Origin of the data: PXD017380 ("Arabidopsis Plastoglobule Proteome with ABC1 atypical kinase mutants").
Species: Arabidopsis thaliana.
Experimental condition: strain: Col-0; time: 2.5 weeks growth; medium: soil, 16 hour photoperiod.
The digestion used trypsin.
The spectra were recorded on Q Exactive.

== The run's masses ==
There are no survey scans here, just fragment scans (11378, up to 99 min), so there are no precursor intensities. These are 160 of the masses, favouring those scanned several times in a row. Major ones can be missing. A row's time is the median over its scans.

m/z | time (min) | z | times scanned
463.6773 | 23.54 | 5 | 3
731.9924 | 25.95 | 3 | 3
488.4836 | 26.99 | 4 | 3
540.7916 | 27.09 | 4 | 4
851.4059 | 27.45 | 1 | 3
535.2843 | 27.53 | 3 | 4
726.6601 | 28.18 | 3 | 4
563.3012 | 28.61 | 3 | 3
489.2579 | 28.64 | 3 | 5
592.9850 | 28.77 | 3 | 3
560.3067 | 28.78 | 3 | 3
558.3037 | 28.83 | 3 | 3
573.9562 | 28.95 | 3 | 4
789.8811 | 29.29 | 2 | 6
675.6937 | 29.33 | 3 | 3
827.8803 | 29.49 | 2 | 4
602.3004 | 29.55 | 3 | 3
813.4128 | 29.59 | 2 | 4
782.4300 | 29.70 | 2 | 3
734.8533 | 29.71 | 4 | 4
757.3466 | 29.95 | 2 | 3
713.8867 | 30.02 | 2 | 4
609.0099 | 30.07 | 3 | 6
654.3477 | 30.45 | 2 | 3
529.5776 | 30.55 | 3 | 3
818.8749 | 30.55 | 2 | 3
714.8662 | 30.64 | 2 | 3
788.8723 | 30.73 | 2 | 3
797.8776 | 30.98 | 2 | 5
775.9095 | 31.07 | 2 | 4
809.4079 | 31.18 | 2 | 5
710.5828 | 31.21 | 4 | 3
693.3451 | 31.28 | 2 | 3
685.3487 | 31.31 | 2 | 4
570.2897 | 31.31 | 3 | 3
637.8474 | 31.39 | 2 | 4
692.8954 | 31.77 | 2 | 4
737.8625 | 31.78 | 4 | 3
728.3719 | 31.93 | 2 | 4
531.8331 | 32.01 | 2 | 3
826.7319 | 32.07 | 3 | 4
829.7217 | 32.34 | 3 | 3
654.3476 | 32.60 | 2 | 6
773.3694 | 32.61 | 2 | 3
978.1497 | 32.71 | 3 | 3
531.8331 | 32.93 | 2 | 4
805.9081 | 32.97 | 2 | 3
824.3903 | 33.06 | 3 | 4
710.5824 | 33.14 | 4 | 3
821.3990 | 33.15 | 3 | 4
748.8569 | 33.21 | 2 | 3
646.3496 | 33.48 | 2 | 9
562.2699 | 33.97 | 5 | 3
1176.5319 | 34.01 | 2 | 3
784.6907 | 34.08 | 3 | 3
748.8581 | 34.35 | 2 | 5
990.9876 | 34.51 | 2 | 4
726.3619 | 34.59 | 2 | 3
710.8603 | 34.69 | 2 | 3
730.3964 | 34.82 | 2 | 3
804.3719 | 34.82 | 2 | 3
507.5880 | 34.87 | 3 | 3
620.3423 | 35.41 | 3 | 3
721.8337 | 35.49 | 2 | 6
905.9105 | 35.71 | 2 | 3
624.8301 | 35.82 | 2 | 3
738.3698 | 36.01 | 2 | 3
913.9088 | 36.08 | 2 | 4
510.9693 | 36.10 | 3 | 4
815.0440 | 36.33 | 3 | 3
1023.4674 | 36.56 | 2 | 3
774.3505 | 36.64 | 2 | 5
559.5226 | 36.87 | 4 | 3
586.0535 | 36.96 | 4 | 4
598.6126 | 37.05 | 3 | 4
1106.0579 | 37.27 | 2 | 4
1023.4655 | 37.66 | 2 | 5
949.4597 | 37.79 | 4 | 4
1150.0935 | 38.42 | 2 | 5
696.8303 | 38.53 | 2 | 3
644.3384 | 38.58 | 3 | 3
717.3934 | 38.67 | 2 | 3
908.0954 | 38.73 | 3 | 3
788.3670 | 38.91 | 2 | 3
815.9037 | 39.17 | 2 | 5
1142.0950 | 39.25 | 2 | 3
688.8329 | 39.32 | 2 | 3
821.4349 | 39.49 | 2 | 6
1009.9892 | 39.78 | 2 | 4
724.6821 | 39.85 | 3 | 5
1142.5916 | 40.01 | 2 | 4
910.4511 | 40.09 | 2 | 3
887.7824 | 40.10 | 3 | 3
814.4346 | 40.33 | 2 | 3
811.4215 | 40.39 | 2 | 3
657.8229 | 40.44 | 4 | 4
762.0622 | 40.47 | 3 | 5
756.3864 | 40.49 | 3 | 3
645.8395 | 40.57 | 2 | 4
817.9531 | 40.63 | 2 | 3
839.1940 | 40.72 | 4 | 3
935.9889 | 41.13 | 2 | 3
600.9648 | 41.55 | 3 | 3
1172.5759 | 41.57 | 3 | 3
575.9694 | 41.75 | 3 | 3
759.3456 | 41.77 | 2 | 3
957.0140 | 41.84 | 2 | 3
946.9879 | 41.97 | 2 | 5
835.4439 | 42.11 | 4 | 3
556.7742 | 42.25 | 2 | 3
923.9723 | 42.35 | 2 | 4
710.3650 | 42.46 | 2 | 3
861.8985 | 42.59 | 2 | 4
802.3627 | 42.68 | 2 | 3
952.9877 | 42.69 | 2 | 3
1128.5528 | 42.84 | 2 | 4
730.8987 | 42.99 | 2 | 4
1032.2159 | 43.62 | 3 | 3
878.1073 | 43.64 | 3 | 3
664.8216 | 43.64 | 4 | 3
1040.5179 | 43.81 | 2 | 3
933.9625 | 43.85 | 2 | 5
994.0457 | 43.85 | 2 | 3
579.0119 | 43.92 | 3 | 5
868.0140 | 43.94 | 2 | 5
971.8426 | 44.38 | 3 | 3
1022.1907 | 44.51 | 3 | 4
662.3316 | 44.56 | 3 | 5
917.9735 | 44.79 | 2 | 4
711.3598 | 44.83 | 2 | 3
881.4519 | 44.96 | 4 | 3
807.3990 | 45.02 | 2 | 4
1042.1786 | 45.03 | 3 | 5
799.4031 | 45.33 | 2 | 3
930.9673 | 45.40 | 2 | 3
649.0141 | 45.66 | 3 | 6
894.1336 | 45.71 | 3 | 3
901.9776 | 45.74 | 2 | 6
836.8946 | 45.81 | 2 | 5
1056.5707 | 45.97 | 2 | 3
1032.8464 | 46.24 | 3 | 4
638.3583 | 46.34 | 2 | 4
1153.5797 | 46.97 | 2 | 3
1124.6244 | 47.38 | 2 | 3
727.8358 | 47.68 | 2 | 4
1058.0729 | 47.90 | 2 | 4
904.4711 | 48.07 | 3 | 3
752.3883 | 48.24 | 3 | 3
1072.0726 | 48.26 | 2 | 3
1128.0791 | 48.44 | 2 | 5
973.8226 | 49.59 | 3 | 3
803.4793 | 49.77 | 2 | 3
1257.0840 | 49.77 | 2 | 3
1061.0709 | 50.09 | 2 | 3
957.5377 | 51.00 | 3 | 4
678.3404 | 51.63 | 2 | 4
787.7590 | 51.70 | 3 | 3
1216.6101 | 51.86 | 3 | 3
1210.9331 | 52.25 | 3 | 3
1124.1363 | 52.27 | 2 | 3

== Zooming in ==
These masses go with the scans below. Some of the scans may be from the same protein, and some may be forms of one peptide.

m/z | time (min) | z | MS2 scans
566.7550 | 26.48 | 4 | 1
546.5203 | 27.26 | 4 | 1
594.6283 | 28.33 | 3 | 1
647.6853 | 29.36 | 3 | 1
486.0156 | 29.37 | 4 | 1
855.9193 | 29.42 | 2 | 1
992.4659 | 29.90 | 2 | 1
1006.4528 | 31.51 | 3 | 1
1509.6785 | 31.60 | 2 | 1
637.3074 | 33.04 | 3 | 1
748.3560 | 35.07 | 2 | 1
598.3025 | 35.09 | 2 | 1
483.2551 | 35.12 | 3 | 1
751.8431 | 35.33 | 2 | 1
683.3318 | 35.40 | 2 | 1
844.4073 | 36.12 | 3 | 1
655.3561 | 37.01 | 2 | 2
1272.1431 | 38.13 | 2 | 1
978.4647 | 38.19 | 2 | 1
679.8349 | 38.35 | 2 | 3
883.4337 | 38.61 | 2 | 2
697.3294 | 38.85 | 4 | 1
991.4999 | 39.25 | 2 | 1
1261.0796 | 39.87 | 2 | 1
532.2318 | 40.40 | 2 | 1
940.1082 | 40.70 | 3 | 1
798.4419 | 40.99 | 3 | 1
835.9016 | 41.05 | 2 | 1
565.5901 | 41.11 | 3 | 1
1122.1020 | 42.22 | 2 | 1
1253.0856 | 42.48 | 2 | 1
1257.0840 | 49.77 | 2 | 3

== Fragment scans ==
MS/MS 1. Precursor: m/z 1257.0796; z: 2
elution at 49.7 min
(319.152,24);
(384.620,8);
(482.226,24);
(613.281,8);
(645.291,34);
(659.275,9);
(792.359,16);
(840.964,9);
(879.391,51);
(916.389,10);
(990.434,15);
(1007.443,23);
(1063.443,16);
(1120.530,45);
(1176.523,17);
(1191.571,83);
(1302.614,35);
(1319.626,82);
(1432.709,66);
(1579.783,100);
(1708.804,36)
Peak labels:
- y13+, 1579.783
- y10+, 1191.571
- y11+, 1319.626
- y12+, 1432.709
- y7+, 879.391
- y9+, 1120.530
- y14+, 1708.804
- y11-NH3+, 1302.614
- y5+, 645.291
- y4+, 482.226
- y8+, 1007.443
- b10-H2O+, 1176.523
- y6+, 792.359
- b9-H2O+, 1063.443
- y8-NH3+, 990.434
- b8-H2O+, 916.389
- b6-H2O+, 659.275
- b6-CH4SO+, 613.281
Sequence: TIGEM(+15.99)EQEFLQALQSFYYDGK (confidence 99%)
Protein: PGR5-like protein 1A, chloroplastic (PGRL1A, Q8H112)

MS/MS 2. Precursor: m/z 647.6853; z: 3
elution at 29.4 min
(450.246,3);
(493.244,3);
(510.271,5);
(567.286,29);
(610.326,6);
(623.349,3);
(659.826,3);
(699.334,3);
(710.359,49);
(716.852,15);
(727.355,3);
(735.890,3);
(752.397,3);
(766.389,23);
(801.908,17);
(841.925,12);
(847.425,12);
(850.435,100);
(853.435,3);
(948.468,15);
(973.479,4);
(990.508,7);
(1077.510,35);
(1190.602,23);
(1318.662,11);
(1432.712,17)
Peak labels:
- y14++, 850.435
- y5+, 710.359
- y8+, 1077.510
- y12++, 766.389
- y9+, 1190.602
- y11+, 1432.712
- y13++, 801.908
- y7+, 948.468
- y11++, 716.852
- y6+, 847.425
- y14-NH3++, 841.925
- y10+, 1318.662
- internal PAVNQ, 510.271
- y10++, 659.826
- y3+, 450.246
- internal PAVNQI, 623.349
Sequence: IKPAVNQIETHPYFQR (confidence 99%)
Protein: Putative NADPH dependent mannose 6-phosphate reductase (Q8LD92)

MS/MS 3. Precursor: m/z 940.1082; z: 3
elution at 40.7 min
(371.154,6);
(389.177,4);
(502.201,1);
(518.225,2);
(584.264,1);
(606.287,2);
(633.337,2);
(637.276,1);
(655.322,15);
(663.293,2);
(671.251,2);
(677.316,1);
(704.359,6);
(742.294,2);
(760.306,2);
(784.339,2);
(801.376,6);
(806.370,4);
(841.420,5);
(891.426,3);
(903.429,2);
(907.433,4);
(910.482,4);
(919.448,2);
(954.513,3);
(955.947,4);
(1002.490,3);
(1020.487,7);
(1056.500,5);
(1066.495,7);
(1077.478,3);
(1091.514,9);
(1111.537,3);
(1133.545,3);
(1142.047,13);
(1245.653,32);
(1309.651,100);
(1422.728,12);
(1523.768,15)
Peak labels:
- y11+, 1309.651
- y13+, 1523.768
- y11++, 655.322
- y20++, 1142.047
- y12+, 1422.728
- y19++, 1091.514
- y17++, 1020.487
- b4-H2O+, 371.154
- y6+, 704.359
- y7+, 841.420
- y16++, 955.947
- y20-NH3++, 1133.545
- y8+, 954.513
- y15++, 891.426
- internal PEELH, 606.287
- y5+, 633.337
- b5-H2O+, 518.225
- b6+, 637.276
Sequence: SDVSFTAAEEEETLPEELHAELM(+15.99)PK (confidence 99%)
Protein: Dehydrodolichyl diphosphate synthase 2 (At5g58770, Q56Y11)

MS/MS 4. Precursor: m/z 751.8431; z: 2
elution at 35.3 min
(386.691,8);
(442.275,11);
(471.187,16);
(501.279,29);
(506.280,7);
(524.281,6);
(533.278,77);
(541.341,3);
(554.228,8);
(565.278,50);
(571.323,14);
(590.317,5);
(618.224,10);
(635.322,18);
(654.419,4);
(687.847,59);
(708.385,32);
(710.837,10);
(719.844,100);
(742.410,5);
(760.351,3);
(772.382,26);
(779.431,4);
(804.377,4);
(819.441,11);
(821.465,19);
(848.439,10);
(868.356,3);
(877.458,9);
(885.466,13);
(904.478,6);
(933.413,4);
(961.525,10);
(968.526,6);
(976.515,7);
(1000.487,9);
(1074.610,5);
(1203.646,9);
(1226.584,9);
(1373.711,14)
Peak labels:
- p-CH4SO++, 719.844
- y9-CH4SO++, 533.278
- y9++, 565.278
- y6-CH4SO+, 708.385
- y6+, 772.382
- y7-CH4SO+, 821.465
- y5+, 635.322
- b4+, 471.187
- y5-CH4SO+, 571.323
- y7+, 885.466
- y4-CH4SO+, 442.275
- b5+, 618.224
- y10-H2O+, 1226.584
- b5-CH4SO+, 554.228
- y6++, 386.691
- y4+, 506.280
- b8-CH4SO+, 933.413
- b7+, 868.356
Sequence: (-17.03)-QFDPM(+15.99)LHEAIM(+15.99)R (confidence 99%)
Protein: GrpE protein homolog (EMB1241, Q9XQC7)

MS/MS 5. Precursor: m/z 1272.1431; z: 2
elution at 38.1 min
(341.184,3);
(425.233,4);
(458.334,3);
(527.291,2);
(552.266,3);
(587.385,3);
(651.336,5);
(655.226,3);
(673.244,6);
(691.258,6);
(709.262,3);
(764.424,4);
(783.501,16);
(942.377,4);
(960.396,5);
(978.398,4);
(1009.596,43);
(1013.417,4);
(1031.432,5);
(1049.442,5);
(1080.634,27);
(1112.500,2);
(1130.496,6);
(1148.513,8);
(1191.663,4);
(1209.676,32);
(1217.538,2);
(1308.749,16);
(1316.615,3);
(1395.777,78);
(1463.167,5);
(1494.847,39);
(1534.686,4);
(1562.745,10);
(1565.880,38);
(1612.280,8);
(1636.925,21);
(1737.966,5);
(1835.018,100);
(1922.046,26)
Peak labels:
- y18+, 1835.018
- y13+, 1395.777
- y9+, 1009.596
- y14+, 1494.847
- y15+, 1565.880
- y11+, 1209.676
- y10+, 1080.634
- y19+, 1922.046
- y16+, 1636.925
- y12+, 1308.749
- y7+, 783.501
- b13+, 1148.513
- b8-H2O+, 691.258
- b13-H2O+, 1130.496
- b11-H2O+, 960.396
- y17+, 1737.966
- b12-H2O+, 1031.432
- internal PEPVEV, 651.336
- b12+, 1049.442
- b17+, 1534.686
- y11-H2O+, 1191.663
- b11+, 978.398
- y5+, 587.385
- internal PTAA, 341.184
- b8+, 709.262
- internal PEPVE, 552.266
- y4+, 458.334
- b15-H2O+, 1316.615
- b14-H2O+, 1217.538
Sequence: SSDSGSTSPTAAVSVEAPEPVEVIVK (confidence 99%)
Protein: Light-harvesting complex-like protein 3 isotype 1, chloroplastic (LIL3.1, Q9SYX1)

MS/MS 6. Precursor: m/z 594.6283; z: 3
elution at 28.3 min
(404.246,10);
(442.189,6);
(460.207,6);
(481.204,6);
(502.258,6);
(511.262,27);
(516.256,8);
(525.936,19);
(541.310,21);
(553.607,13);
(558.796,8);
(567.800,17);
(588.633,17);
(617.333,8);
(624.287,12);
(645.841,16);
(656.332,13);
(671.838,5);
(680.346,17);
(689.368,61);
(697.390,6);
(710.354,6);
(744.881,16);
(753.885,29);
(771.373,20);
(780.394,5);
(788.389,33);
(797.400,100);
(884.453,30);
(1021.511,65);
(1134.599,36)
Peak labels:
- y15++, 797.400
- y9+, 1021.511
- y13++, 689.368
- y10+, 1134.599
- y15-H2O++, 788.389
- y8+, 884.453
- y14++, 753.885
- y9++, 511.262
- y5+, 541.310
- y7+, 771.373
- p-H2O+++, 588.633
- y13-H2O++, 680.346
- y10++, 567.800
- y14-H2O++, 744.881
- y12++, 645.841
- y6+, 656.332
- y4+, 404.246
- y11++, 617.333
- y10-H2O++, 558.796
- internal HLDD, 481.204
- y9-H2O++, 502.258
Sequence: STSESGVIHLDDHGISK (confidence 99%)
Protein: Probable dolichyl-diphosphooligosaccharide--protein glycosyltransferase subunit 3B (OST3B, Q9SYB5)

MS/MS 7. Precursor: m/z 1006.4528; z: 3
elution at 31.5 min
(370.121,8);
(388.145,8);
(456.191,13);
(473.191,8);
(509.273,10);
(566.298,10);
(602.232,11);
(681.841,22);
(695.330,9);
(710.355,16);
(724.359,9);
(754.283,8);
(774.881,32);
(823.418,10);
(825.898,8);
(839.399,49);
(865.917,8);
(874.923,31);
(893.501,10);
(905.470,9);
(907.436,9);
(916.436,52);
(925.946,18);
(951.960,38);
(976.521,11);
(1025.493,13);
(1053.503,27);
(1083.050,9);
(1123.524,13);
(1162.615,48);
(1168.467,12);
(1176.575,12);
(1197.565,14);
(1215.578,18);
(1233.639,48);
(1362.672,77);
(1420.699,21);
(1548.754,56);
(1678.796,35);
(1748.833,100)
Peak labels:
- b18+, 1748.833
- b14+, 1362.672
- b16+, 1548.754
- b19-H2O++, 916.436
- b17++, 839.399
- b12+, 1162.615
- b13+, 1233.639
- b20-H2O++, 951.960
- b16++, 774.881
- b18++, 874.923
- b22++, 1053.503
- b14++, 681.841
- b15++, 710.355
- b24-H2O++, 1123.524
- y12+, 1168.467
- b7+, 566.298
- internal PGPEK, 509.273
- b9+, 823.418
- b8+, 695.330
- y7+, 754.283
- b18-H2O++, 865.917
Sequence: VSAGPGPEKPLEAEGEEATAQGSAEEESSSS (confidence 90%)
Protein: GrpE protein homolog (EMB1241, Q9XQC7)

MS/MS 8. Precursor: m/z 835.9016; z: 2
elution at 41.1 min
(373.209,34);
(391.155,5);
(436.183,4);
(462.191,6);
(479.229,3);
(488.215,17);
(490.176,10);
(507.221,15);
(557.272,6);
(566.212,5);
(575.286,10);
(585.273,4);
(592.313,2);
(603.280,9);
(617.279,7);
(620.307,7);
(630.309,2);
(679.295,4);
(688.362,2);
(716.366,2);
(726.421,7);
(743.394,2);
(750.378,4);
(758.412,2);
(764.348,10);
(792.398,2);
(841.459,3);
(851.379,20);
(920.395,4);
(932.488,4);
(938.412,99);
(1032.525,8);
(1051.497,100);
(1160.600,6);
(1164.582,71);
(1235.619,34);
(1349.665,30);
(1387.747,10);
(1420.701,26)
Peak labels:
- y9+, 1051.497
- y8+, 938.412
- y10+, 1164.582
- y3+, 373.209
- y11+, 1235.619
- y12+, 1349.665
- y13+, 1420.701
- y7+, 851.379
- b5+, 507.221
- y6+, 764.348
- b6-NH3+, 603.280
- y5+, 617.279
- b6+, 620.307
- b4+, 436.183
- y8-H2O+, 920.395
- a5+, 479.229
- b7-NH3+, 716.366
- a6+, 592.313
Sequence: SYANALISSFEDPEK (confidence 99%)
Protein: Membrane-associated protein VIPP1, chloroplastic (VIPP1, O80796)

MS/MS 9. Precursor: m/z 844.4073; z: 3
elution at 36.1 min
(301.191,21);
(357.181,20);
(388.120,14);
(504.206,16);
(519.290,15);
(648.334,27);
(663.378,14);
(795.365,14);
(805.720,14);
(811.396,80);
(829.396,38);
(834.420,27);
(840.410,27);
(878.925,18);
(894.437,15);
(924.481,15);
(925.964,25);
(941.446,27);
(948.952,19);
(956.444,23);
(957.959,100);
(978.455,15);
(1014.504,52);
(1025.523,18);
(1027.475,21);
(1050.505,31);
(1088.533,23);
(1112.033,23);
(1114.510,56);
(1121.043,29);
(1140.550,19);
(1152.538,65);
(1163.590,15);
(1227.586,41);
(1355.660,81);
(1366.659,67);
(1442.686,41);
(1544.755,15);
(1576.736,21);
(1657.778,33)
Peak labels:
- y18++, 957.959
- y12+, 1355.660
- y21++, 1152.538
- y9+, 1114.510
- y19++, 1014.504
- y13+, 1442.686
- y10+, 1227.586
- y15++, 829.396
- y15+, 1657.778
- y9-CH4SO+, 1050.505
- y18-CH4SO++, 925.964
- y7+, 956.444
- y8+, 1027.475
- b3+, 357.181
- y18-H2O++, 948.952
- y16++, 878.925
- b10-CH4SO+, 1025.523
- b4+, 504.206
- b9-CH4SO+, 924.481
- y10-CH4SO+, 1163.590
Sequence: VQEM(+15.99)IGTVNTSGALSAFEKM(+15.99)EEK (confidence 99%)
Protein: Membrane-associated protein VIPP1, chloroplastic (VIPP1, O80796)

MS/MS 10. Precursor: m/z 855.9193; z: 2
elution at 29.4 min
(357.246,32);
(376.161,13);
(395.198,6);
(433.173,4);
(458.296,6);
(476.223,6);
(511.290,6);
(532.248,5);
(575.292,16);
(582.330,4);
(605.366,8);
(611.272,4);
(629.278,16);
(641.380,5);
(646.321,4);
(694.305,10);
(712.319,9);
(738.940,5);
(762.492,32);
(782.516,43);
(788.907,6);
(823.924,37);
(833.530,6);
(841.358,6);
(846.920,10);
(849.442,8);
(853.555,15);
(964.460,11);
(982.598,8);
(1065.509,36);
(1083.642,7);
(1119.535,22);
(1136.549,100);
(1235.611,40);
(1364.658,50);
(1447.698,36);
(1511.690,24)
Peak labels:
- y10+, 1136.549
- y12+, 1364.658
- y11+, 1235.611
- y13-CH4SO+, 1447.698
- y9+, 1065.509
- y3+, 357.246
- y13+, 1511.690
- y10-NH3+, 1119.535
- b5+, 575.292
- y8+, 964.460
- p-H2O++, 846.920
- y7+, 849.442
- y5+, 605.366
- b5-CH4SO+, 511.290
- y4+, 458.296
- b4+, 476.223
- b6+, 646.321
Sequence: AKM(+15.99)EVATDEDFTPIK (confidence 99%)
Protein: Soluble inorganic pyrophosphatase 6, chloroplastic (PPA6, Q9LXC9)

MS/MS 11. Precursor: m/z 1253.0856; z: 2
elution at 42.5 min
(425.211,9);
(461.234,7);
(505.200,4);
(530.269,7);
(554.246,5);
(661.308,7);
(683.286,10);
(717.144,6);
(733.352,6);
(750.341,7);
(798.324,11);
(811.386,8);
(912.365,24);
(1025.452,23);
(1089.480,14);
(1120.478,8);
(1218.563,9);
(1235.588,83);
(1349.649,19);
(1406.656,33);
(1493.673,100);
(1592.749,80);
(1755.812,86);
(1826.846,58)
Peak labels:
- y13+, 1493.673
- y15+, 1755.812
- y10+, 1235.588
- y14+, 1592.749
- y16+, 1826.846
- y12+, 1406.656
- y7+, 912.365
- y8+, 1025.452
- y11+, 1349.649
- y6+, 798.324
- y5+, 683.286
- y3+, 425.211
- y10-NH3+, 1218.563
- b5-H2O+, 530.269
- b6-H2O+, 661.308
- b4+, 461.234
- b7+, 750.341
- y4+, 554.246
Sequence: FLEASMAYVSGNPILNDEEYDK (confidence 99%)
Protein: PGR5-like protein 1A, chloroplastic (PGRL1A, Q8H112)

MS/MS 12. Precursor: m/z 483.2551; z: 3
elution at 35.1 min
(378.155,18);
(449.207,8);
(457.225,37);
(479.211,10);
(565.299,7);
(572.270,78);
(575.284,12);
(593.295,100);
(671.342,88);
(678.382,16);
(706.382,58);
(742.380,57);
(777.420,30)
Peak labels:
- b5+, 593.295
- y5+, 671.342
- y4+, 572.270
- b6+, 706.382
- y6+, 742.380
- b7+, 777.420
- a6+, 678.382
- b5-H2O+, 575.284
- internal AVDY, 449.207
- a5+, 565.299
Sequence: KVYSDLAVDYFK (confidence 90%)
Protein: PGR5-like protein 1A, chloroplastic (PGRL1A, Q8H112)

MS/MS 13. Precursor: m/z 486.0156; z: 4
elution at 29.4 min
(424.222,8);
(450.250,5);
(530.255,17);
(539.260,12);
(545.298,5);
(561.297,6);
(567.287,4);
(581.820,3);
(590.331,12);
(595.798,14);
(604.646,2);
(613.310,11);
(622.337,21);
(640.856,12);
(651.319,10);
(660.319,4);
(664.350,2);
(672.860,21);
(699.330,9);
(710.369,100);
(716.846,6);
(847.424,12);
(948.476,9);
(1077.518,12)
Same neutral mass as scan 2, at another charge and at about the same time. Recurring here: scan 2's y3+, y5+, y6+, y7+, y8+ and y11++.
Peak labels:
- y5+, 710.369
- y8-H2O++, 530.255
- y9++, 595.798
- y8++, 539.260
- y8+, 1077.518
- y6+, 847.424
- y4+, 613.310
- y10-NH3++, 651.319
- y7+, 948.476
- y6++, 424.222
- y11++, 716.846
- y3+, 450.250
- y14+++, 567.287
Sequence: IKPAVNQIETHPYFQR (confidence 99%)
Protein: Putative NADPH dependent mannose 6-phosphate reductase (Q8LD92)

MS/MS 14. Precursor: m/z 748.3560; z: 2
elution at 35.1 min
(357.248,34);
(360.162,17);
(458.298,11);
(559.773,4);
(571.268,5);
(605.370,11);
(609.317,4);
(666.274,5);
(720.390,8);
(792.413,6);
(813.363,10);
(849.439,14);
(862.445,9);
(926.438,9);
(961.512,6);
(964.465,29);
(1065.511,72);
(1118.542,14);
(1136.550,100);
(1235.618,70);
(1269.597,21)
Against scan 10, the neutral mass is about 215.13 Da lighter. The peaks in common include scan 10's y3+, y4+, y5+, y7+, y8+, y9+, y10+ and y11+. Shifted by that mass: that scan's b5+ to 360.162 (b3+ here).
Peak labels:
- y10+, 1136.550
- y9+, 1065.511
- y11+, 1235.618
- y3+, 357.248
- y8+, 964.465
- b3+, 360.162
- y10-H2O+, 1118.542
- y7+, 849.439
- y4+, 458.298
- y5+, 605.370
- y6+, 720.390
- y10-H2O++, 559.773
Sequence: MEVATDEDFTPIK (confidence 99%)
Protein: Soluble inorganic pyrophosphatase 6, chloroplastic (PPA6, Q9LXC9)

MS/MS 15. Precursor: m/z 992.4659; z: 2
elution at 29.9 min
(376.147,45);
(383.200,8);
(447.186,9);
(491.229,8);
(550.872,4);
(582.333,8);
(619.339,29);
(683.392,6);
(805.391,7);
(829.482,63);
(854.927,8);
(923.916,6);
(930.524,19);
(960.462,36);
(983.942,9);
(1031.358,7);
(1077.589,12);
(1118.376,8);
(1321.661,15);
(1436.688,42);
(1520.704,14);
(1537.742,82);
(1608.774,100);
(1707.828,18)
Peak labels:
- y14+, 1608.774
- y13+, 1537.742
- y7+, 829.482
- b3+, 376.147
- y12+, 1436.688
- p-CH4SO++, 960.462
- y5+, 619.339
- y8+, 930.524
- y15+, 1707.828
- y11+, 1321.661
- y13-NH3+, 1520.704
- y9+, 1077.589
- b4+, 447.186
- p-NH3++, 983.942
Sequence: M(+15.99)EVATDEDFTPIKQDTK (confidence 99%)
Protein: Soluble inorganic pyrophosphatase 6, chloroplastic (PPA6, Q9LXC9)

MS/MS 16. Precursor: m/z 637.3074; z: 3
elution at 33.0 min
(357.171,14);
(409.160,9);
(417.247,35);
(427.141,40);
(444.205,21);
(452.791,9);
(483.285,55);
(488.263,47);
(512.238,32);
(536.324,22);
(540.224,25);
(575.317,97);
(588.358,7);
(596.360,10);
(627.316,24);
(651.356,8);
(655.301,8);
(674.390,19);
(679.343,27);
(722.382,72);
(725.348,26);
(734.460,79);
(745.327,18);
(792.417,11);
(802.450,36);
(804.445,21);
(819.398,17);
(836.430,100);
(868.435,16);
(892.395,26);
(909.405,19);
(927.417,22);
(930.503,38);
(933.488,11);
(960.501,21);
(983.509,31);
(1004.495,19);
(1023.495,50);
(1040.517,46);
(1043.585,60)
Peak labels:
- y9+, 836.430
- y7+, 575.317
- y8+, 722.382
- y11-NH3+, 1023.495
- y11+, 1040.517
- y5+, 417.247
- y11-NH3++, 512.238
- y10+, 983.509
- y16-NH3++, 725.348
- b10+, 927.417
- b4+, 444.205
- b10-H2O+, 909.405
- y9-NH3+, 819.398
- b3+, 357.171
- b7+, 655.301
Sequence: LENSPGGSQGFNFSAGAAAK (confidence 90%)
Protein: NAD(P)-binding domain-containing protein (C24_LOCUS6187, A0A5S9WTS3)

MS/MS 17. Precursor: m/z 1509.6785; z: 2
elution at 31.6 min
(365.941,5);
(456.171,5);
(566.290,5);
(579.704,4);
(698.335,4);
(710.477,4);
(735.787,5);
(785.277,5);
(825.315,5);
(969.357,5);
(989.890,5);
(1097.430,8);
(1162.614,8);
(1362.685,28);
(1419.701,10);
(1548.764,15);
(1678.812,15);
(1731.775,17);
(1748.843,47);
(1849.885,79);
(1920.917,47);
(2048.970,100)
Peak labels:
- b21+, 2048.970
- b19+, 1849.885
- b20+, 1920.917
- b18+, 1748.843
- b14+, 1362.685
- b18-NH3+, 1731.775
- b16+, 1548.764
- b15+, 1419.701
- y11+, 1097.430
- b12+, 1162.614
- y10+, 969.357
- y8+, 825.315
- b7+, 566.290
Sequence: VSAGPGPEKPLEAEGEEATAQGSAEEESSSS at M+1 (confidence 90%)
Protein: GrpE protein homolog (EMB1241, Q9XQC7)

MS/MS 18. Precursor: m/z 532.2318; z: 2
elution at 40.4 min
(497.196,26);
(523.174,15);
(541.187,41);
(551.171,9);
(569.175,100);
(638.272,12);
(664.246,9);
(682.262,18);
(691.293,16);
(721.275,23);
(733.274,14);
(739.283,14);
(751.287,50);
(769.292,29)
Peak labels:
- b6+, 569.175
- b8-H2O+, 751.287
- a6+, 541.187
- b8+, 769.292
- b7+, 682.262
- y6+, 691.293
- b6-H2O+, 551.171
- b7-H2O+, 664.246
Sequence: SVDAGDLSLY and an aluminium ion in place of three protons (+23.958 Da), position not fixed by the fragments (confidence 40%)
Protein: Soluble inorganic pyrophosphatase 6, chloroplastic (PPA6, Q9LXC9), if the peptide is right

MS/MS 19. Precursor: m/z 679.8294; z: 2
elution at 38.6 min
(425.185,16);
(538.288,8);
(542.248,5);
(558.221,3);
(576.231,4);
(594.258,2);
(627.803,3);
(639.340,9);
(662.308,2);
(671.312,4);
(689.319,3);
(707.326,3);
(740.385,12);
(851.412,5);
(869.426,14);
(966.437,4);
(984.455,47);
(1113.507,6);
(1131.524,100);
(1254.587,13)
Peak labels:
- y9+, 1131.524
- y8+, 984.455
- y7+, 869.426
- y6+, 740.385
- y5+, 639.340
- y4+, 538.288
- y9-H2O+, 1113.507
- y7-H2O+, 851.412
- y8-H2O+, 966.437
- p-NH3++, 671.312
Sequence: NLFDETTLYDK (confidence 99%)
Protein: Light-harvesting complex-like protein 3 isotype 1, chloroplastic (LIL3.1, Q9SYX1)

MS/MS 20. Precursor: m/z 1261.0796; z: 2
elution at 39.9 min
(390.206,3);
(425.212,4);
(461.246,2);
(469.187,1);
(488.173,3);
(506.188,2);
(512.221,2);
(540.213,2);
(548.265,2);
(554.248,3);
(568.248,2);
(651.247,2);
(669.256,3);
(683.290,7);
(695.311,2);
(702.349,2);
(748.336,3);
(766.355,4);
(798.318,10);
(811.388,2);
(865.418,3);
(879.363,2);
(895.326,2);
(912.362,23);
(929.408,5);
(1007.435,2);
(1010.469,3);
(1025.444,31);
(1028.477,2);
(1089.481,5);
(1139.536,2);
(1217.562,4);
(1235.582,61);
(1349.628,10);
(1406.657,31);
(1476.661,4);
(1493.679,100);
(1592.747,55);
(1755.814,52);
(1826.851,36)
Relative to scan 11, the neutral mass is about 15.99 Da heavier. Recurring here: that scan's y8+, y10+, y11+, y12+, y13+, y14+, y15+ and y16+.
Peak labels:
- y13+, 1493.679
- y10+, 1235.582
- y14+, 1592.747
- y15+, 1755.814
- y16+, 1826.851
- y12+, 1406.657
- y8+, 1025.444
- y7+, 912.362
- y11+, 1349.628
- y6+, 798.318
- y5+, 683.290
- b8+, 929.408
- y10-H2O+, 1217.562
- b7+, 766.355
- y13-NH3+, 1476.661
- b9-H2O+, 1010.469
- b3+, 390.206
- b8-CH4SO+, 865.418
- y4+, 554.248
- b7-H2O+, 748.336
- b9+, 1028.477
- b6+, 695.311
- b7-CH4SO+, 702.349
- b4+, 461.246
- y8-H2O+, 1007.435
- y7-NH3+, 895.326
Sequence: FLEASM(+15.99)AYVSGNPILNDEEYDK (confidence 99%)
Protein: PGR5-like protein 1A, chloroplastic (PGRL1A, Q8H112)

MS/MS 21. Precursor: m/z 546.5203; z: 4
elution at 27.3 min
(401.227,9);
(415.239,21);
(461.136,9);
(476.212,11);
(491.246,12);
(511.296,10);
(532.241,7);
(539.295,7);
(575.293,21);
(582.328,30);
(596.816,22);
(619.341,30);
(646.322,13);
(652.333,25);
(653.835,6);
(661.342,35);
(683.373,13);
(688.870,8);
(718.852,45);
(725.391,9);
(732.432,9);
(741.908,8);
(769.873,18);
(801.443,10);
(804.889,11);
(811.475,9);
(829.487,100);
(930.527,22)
Against scan 15, this peptide measures about 199.13 Da heavier. Recurring here: that scan's y5+, y7+ and y8+. Shifted by that mass: scan 15's b3+ to 575.293 (b5+ here), b4+ to 646.322 (b6+ here).
Peak labels:
- y7+, 829.487
- y12++, 718.852
- y11++, 661.342
- y5+, 619.341
- b6-CH4SO+, 582.328
- y11-H2O++, 652.333
- y10++, 596.816
- y8+, 930.527
- y7++, 415.239
- b5+, 575.293
- b7-CH4SO+, 683.373
- b6+, 646.322
- y4+, 491.246
- b4+, 476.212
- y14++, 804.889
- y6+, 732.432
- y7-H2O+, 811.475
- y9++, 539.295
Sequence: AKM(+15.99)EVATDEDFTPIKQDTK (confidence 99%)
Protein: Soluble inorganic pyrophosphatase 6, chloroplastic (PPA6, Q9LXC9)

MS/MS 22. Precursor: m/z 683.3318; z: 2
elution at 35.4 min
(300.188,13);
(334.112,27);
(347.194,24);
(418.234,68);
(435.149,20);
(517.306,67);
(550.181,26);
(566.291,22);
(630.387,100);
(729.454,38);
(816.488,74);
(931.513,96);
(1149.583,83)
Peak labels:
- y6+, 630.387
- y9+, 931.513
- y10+, 1149.583
- y8+, 816.488
- y4+, 418.234
- y5+, 517.306
- y7+, 729.454
- b4+, 550.181
- y3+, 347.194
- y10-H2O++, 566.291
- b3+, 435.149
Sequence: TDW(+31.99)DSVIVAEAK (confidence 90%)
Protein: Light-harvesting complex-like protein 3 isotype 1, chloroplastic (LIL3.1, Q9SYX1)

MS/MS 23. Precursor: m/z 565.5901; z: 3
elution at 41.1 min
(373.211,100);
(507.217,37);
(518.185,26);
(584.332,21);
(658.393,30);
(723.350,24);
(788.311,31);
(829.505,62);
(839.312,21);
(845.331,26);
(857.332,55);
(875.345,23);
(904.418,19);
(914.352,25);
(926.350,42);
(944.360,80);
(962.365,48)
Peak labels:
- y3+, 373.211
- y8-H2O+, 944.360
- y7-H2O+, 857.332
- y8+, 962.365
- b5+, 507.217
- y6+, 788.311
- y7+, 875.345
Sequence: SYANALISSFEDPEK + an aluminium ion in place of three protons (+23.958 Da) (site open) (confidence 40%)
Protein: Membrane-associated protein VIPP1, chloroplastic (VIPP1, O80796), if the peptide is right

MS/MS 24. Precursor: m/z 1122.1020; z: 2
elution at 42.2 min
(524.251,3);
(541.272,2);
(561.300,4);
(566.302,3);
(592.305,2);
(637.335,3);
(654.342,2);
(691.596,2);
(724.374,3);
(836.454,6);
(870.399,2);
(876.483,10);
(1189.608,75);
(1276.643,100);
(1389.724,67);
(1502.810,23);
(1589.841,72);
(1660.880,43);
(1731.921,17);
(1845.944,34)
Peak labels:
- y12+, 1276.643
- y11+, 1189.608
- y15+, 1589.841
- y13+, 1389.724
- y16+, 1660.880
- y18+, 1845.944
- y14+, 1502.810
- y17+, 1731.921
- y8+, 876.483
- y5+, 561.300
- b7-NH3+, 637.335
Sequence: LNGINAASLLSPTDTTLGSIER (confidence 90%)
Protein: A_TM021B04.11 protein (A_TM021B04.11, O04645)

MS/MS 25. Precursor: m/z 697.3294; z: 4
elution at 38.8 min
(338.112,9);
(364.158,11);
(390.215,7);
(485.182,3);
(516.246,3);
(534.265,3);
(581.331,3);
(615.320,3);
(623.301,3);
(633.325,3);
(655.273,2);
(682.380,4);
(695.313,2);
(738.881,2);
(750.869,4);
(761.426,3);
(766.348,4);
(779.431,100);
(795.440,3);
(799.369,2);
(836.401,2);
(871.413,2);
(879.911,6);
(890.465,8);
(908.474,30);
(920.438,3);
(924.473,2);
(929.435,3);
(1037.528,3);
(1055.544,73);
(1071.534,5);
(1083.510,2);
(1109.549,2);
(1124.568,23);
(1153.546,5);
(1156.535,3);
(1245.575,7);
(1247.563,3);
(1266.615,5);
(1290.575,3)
Peak labels:
- y15++, 879.911
- y12++, 750.869
- b7+, 766.348
- y16++, 929.435
- y6+, 795.440
- y10+, 1290.575
- y16-H2O++, 920.438
- y13-NH3++, 799.369
- b6+, 695.313
- y7+, 924.473
- y15-NH3++, 871.413
- y14++, 836.401
Sequence: FLEASM(+15.99)AYVSGNPILNDEEYDKLK, carrying an aluminium ion in place of three protons (+23.958 Da) at an undetermined site (confidence 40%)
Protein: PGR5-like protein 1A, chloroplastic (PGRL1A, Q8H112), if the peptide is right

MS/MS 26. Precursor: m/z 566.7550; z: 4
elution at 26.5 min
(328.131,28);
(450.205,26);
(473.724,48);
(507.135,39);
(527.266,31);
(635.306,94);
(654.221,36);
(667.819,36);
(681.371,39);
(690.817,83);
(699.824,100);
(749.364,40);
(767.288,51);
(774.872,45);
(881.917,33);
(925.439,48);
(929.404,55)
Peak labels:
- y12++, 699.824
- y11++, 635.306
- y12-H2O++, 690.817
- b6+, 767.288
- y8+, 925.439
- y13++, 749.364
- y6+, 681.371
- y9++, 527.266
Sequence: LFM(+15.99)DEDVETDKDEASTM(+15.99)KK (confidence 90%)
Protein: Protein disulfide isomerase pTAC5, chloroplastic (PTAC5, A1A6M1)

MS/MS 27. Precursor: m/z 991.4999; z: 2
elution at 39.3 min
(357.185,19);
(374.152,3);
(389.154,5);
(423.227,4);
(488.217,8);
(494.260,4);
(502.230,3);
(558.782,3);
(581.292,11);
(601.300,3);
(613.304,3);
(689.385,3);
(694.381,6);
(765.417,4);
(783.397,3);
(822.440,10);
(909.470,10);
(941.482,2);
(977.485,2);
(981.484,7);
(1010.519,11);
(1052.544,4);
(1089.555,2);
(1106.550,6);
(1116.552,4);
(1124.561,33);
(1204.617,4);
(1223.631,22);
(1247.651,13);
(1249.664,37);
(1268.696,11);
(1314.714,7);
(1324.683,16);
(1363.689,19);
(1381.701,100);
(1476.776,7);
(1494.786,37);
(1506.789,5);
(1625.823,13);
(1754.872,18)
Peak labels:
- y14+, 1381.701
- y15+, 1494.786
- y11+, 1124.561
- y12+, 1223.631
- y14-H2O+, 1363.689
- y17+, 1754.872
- y13+, 1324.683
- y16+, 1625.823
- y5+, 581.292
- y10+, 1010.519
- y9+, 909.470
- y8+, 822.440
- b4+, 488.217
- y15-H2O+, 1476.776
- y11-H2O+, 1106.550
- y6+, 694.381
- y4+, 494.260
- y3+, 423.227
- y7+, 765.417
- b5+, 601.300
Sequence: VQEMIGTVNTSGALSAFEK (confidence 99%)
Protein: Membrane-associated protein VIPP1, chloroplastic (VIPP1, O80796)

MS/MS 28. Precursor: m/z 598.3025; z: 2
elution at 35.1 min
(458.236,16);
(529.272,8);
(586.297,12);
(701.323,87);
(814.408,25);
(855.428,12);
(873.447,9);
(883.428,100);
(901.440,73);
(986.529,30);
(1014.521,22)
Peak labels:
- b9-H2O+, 883.428
- b7+, 701.323
- b9+, 901.440
- a10+, 986.529
- b8+, 814.408
- b10+, 1014.521
- b4+, 458.236
- b6+, 586.297
- a9+, 873.447
- b5+, 529.272
Sequence: RSVDAGDLSLY (confidence 99%)
Protein: Soluble inorganic pyrophosphatase 6, chloroplastic (PPA6, Q9LXC9)

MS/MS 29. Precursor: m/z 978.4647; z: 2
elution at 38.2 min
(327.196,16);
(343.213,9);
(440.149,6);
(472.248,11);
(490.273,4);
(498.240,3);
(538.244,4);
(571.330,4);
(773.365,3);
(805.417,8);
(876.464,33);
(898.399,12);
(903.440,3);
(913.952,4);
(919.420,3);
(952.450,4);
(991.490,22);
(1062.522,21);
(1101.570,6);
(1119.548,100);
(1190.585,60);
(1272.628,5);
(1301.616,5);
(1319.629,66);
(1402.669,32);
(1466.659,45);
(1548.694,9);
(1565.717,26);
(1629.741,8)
Peak labels:
- y11+, 1119.548
- y13+, 1319.629
- y12+, 1190.585
- y14+, 1466.659
- y8+, 876.464
- y14-CH4SO+, 1402.669
- y9+, 991.490
- y10+, 1062.522
- y4+, 472.248
- y3+, 343.213
- y7+, 805.417
- y15+, 1629.741
- internal YM(+15.99)E, 440.149
- y13-H2O+, 1301.616
- b4+, 490.273
- y5+, 571.330
Sequence: VNLYM(+15.99)EAGADASFVEAPR (confidence 99%)
Protein: Carboxyvinyl-carboxyphosphonate phosphorylmutase, chloroplastic (At1g77060, O49290)

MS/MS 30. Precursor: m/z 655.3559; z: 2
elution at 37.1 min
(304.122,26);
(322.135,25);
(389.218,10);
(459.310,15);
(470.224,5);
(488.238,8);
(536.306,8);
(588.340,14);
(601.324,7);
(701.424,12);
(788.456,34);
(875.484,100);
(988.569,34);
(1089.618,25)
Peak labels:
- y8+, 875.484
- y9+, 988.569
- y7+, 788.456
- b3+, 322.135
- y10+, 1089.618
- y5+, 588.340
- y6+, 701.424
- y10-H2O++, 536.306
Sequence: GYTLSSLEALQK (confidence 99%)
Protein: A_TM021B04.11 protein (A_TM021B04.11, O04645)

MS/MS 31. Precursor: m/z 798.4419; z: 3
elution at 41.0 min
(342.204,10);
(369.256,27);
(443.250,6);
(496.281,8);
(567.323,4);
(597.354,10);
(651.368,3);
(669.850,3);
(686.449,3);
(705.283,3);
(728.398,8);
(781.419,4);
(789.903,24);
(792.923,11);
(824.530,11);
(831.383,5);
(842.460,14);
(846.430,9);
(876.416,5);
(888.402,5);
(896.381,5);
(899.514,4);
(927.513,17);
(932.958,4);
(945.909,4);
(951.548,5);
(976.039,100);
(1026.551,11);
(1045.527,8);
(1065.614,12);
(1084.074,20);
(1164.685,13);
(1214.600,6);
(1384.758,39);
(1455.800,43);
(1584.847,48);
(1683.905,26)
Peak labels:
- y18++, 976.039
- y14+, 1584.847
- y13+, 1455.800
- y12+, 1384.758
- y15+, 1683.905
- y20++, 1084.074
- y17++, 927.513
- y15++, 842.460
- y10+, 1164.685
- y9+, 1065.614
- y19++, 1026.551
- y14++, 792.923
- b3+, 342.204
- y13++, 728.398
- internal PGLVE, 496.281
- b4+, 443.250
- y8+, 951.548
- b15-H2O++, 781.419
- y6+, 686.449
Sequence: IIDTPGLVEAGYVNHQALELIK (confidence 99%)
Protein: Translocase of chloroplast 33, chloroplastic (TOC33, O23680)

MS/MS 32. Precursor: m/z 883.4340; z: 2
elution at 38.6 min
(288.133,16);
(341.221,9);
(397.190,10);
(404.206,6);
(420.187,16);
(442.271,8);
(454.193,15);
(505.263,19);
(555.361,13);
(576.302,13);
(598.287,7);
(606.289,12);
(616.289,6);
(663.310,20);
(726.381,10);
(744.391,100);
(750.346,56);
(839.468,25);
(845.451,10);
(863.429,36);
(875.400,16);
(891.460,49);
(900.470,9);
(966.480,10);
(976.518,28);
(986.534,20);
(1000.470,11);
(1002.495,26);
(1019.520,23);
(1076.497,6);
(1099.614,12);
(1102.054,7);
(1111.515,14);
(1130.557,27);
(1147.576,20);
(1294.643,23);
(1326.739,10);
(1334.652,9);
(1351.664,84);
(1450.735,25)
Peak labels:
- y7+, 744.391
- y12+, 1351.664
- y8+, 891.460
- y10-NH3+, 1130.557
- y9-NH3+, 1002.495
- y13+, 1450.735
- y9+, 1019.520
- y11+, 1294.643
- y10+, 1147.576
- y4+, 505.263
- a2+, 288.133
- b7+, 875.400
- y5+, 576.302
- y7-H2O+, 726.381
- b3-H2O+, 397.190
- y12-NH3+, 1334.652
- internal PAATQE, 598.287
Sequence: EWVGFQQFPAATQEK (confidence 99%)
Protein: Translocase of chloroplast 33, chloroplastic (TOC33, O23680)

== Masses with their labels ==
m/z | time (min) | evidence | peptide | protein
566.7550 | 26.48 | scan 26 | LFM(+15.99)DEDVETDKDEASTM(+15.99)KK | PTAC5
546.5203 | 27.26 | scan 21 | AKM(+15.99)EVATDEDFTPIKQDTK | PPA6
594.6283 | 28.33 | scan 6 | STSESGVIHLDDHGISK | OST3B
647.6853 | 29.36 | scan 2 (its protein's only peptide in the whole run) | IKPAVNQIETHPYFQR | Putative NADPH dependent mannose 6-phosphate reductase (Q8LD92) (rests on one peptide)
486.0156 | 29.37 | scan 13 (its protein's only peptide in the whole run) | IKPAVNQIETHPYFQR | Putative NADPH dependent mannose 6-phosphate reductase (Q8LD92) (rests on one peptide)
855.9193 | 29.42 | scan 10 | AKM(+15.99)EVATDEDFTPIK | PPA6
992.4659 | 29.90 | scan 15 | M(+15.99)EVATDEDFTPIKQDTK | PPA6
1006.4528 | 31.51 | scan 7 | VSAGPGPEKPLEAEGEEATAQGSAEEESSSS | GrpE protein homolog (Q9XQC7)
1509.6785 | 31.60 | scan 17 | VSAGPGPEKPLEAEGEEATAQGSAEEESSSS at M+1 | GrpE protein homolog (Q9XQC7)
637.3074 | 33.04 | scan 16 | LENSPGGSQGFNFSAGAAAK | NAD(P)-binding domain-containing protein (A0A5S9WTS3)
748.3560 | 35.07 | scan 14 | MEVATDEDFTPIK | PPA6
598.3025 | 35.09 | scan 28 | RSVDAGDLSLY | PPA6
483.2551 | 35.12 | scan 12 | KVYSDLAVDYFK | PGRL1A
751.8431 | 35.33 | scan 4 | (-17.03)-QFDPM(+15.99)LHEAIM(+15.99)R | GrpE protein homolog (Q9XQC7)
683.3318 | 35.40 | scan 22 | TDW(+31.99)DSVIVAEAK | LIL3.1
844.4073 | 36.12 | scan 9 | VQEM(+15.99)IGTVNTSGALSAFEKM(+15.99)EEK | VIPP1
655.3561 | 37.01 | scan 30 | GYTLSSLEALQK | A_TM021B04.11 protein (O04645)
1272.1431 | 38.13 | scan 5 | SSDSGSTSPTAAVSVEAPEPVEVIVK | LIL3.1
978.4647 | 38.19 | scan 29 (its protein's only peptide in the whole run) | VNLYM(+15.99)EAGADASFVEAPR | At1g77060 (rests on one peptide)
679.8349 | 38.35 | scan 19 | NLFDETTLYDK | LIL3.1
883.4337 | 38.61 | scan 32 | EWVGFQQFPAATQEK | TOC33
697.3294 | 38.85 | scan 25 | FLEASM(+15.99)AYVSGNPILNDEEYDKLK and an aluminium ion in place of three protons (+23.958 Da), position not fixed by the fragments (only a guess) | PGRL1A, if the peptide is right
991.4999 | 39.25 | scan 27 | VQEMIGTVNTSGALSAFEK | VIPP1
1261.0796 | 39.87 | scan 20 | FLEASM(+15.99)AYVSGNPILNDEEYDK | PGRL1A
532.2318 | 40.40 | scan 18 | SVDAGDLSLY with an aluminium ion in place of three protons (+23.958 Da); the site is not settled (only a guess) | PPA6, if the peptide is right
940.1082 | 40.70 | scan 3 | SDVSFTAAEEEETLPEELHAELM(+15.99)PK | At5g58770
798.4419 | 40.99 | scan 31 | IIDTPGLVEAGYVNHQALELIK | TOC33
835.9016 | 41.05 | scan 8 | SYANALISSFEDPEK | VIPP1
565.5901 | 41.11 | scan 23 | SYANALISSFEDPEK with an aluminium ion in place of three protons (+23.958 Da); the site is not settled (only a guess) | VIPP1, if the peptide is right
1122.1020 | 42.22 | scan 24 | LNGINAASLLSPTDTTLGSIER | A_TM021B04.11 protein (O04645)
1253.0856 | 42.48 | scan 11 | FLEASMAYVSGNPILNDEEYDK | PGRL1A
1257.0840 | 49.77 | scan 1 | TIGEM(+15.99)EQEFLQALQSFYYDGK | PGRL1A

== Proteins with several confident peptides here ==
- Scans 1, 11, 12 and 20: 3 peptides of PGR5-like protein 1A, chloroplastic (PGRL1A, Q8H112). These scans cover residues 91-111, 143-164 and 189-200 of its 324 residues. Scan 25 may belong here too.
- Scans 4, 7 and 17: 2 peptides of GrpE protein homolog (EMB1241, Q9XQC7). These scans cover residues 252-263 and 296-326 of its 326 residues.
- Scans 5, 19 and 22: 3 peptides of Light-harvesting complex-like protein 3 isotype 1, chloroplastic (LIL3.1, Q9SYX1). These scans cover residues 41-66, 123-134 and 233-243 of its 262 residues.
- Scans 8, 9 and 27: 3 peptides of Membrane-associated protein VIPP1, chloroplastic (VIPP1, O80796). These scans cover residues 84-98 and 223-245 of its 330 residues. Scan 23 may belong here too.
- Scans 10, 14, 15, 21 and 28: 5 peptides of Soluble inorganic pyrophosphatase 6, chloroplastic (PPA6, Q9LXC9). These scans cover residues 117-135 and 290-300 of its 300 residues. Scan 18 may belong here too.
- Scans 24 and 30: 2 peptides of A_TM021B04.11 protein (A_TM021B04.11, O04645). These scans cover residues 96-117 and 219-230 of its 386 residues.
- Scans 31 and 32: 2 peptides of Translocase of chloroplast 33, chloroplastic (TOC33, O23680). These scans cover residues 7-21 and 88-109 of its 297 residues.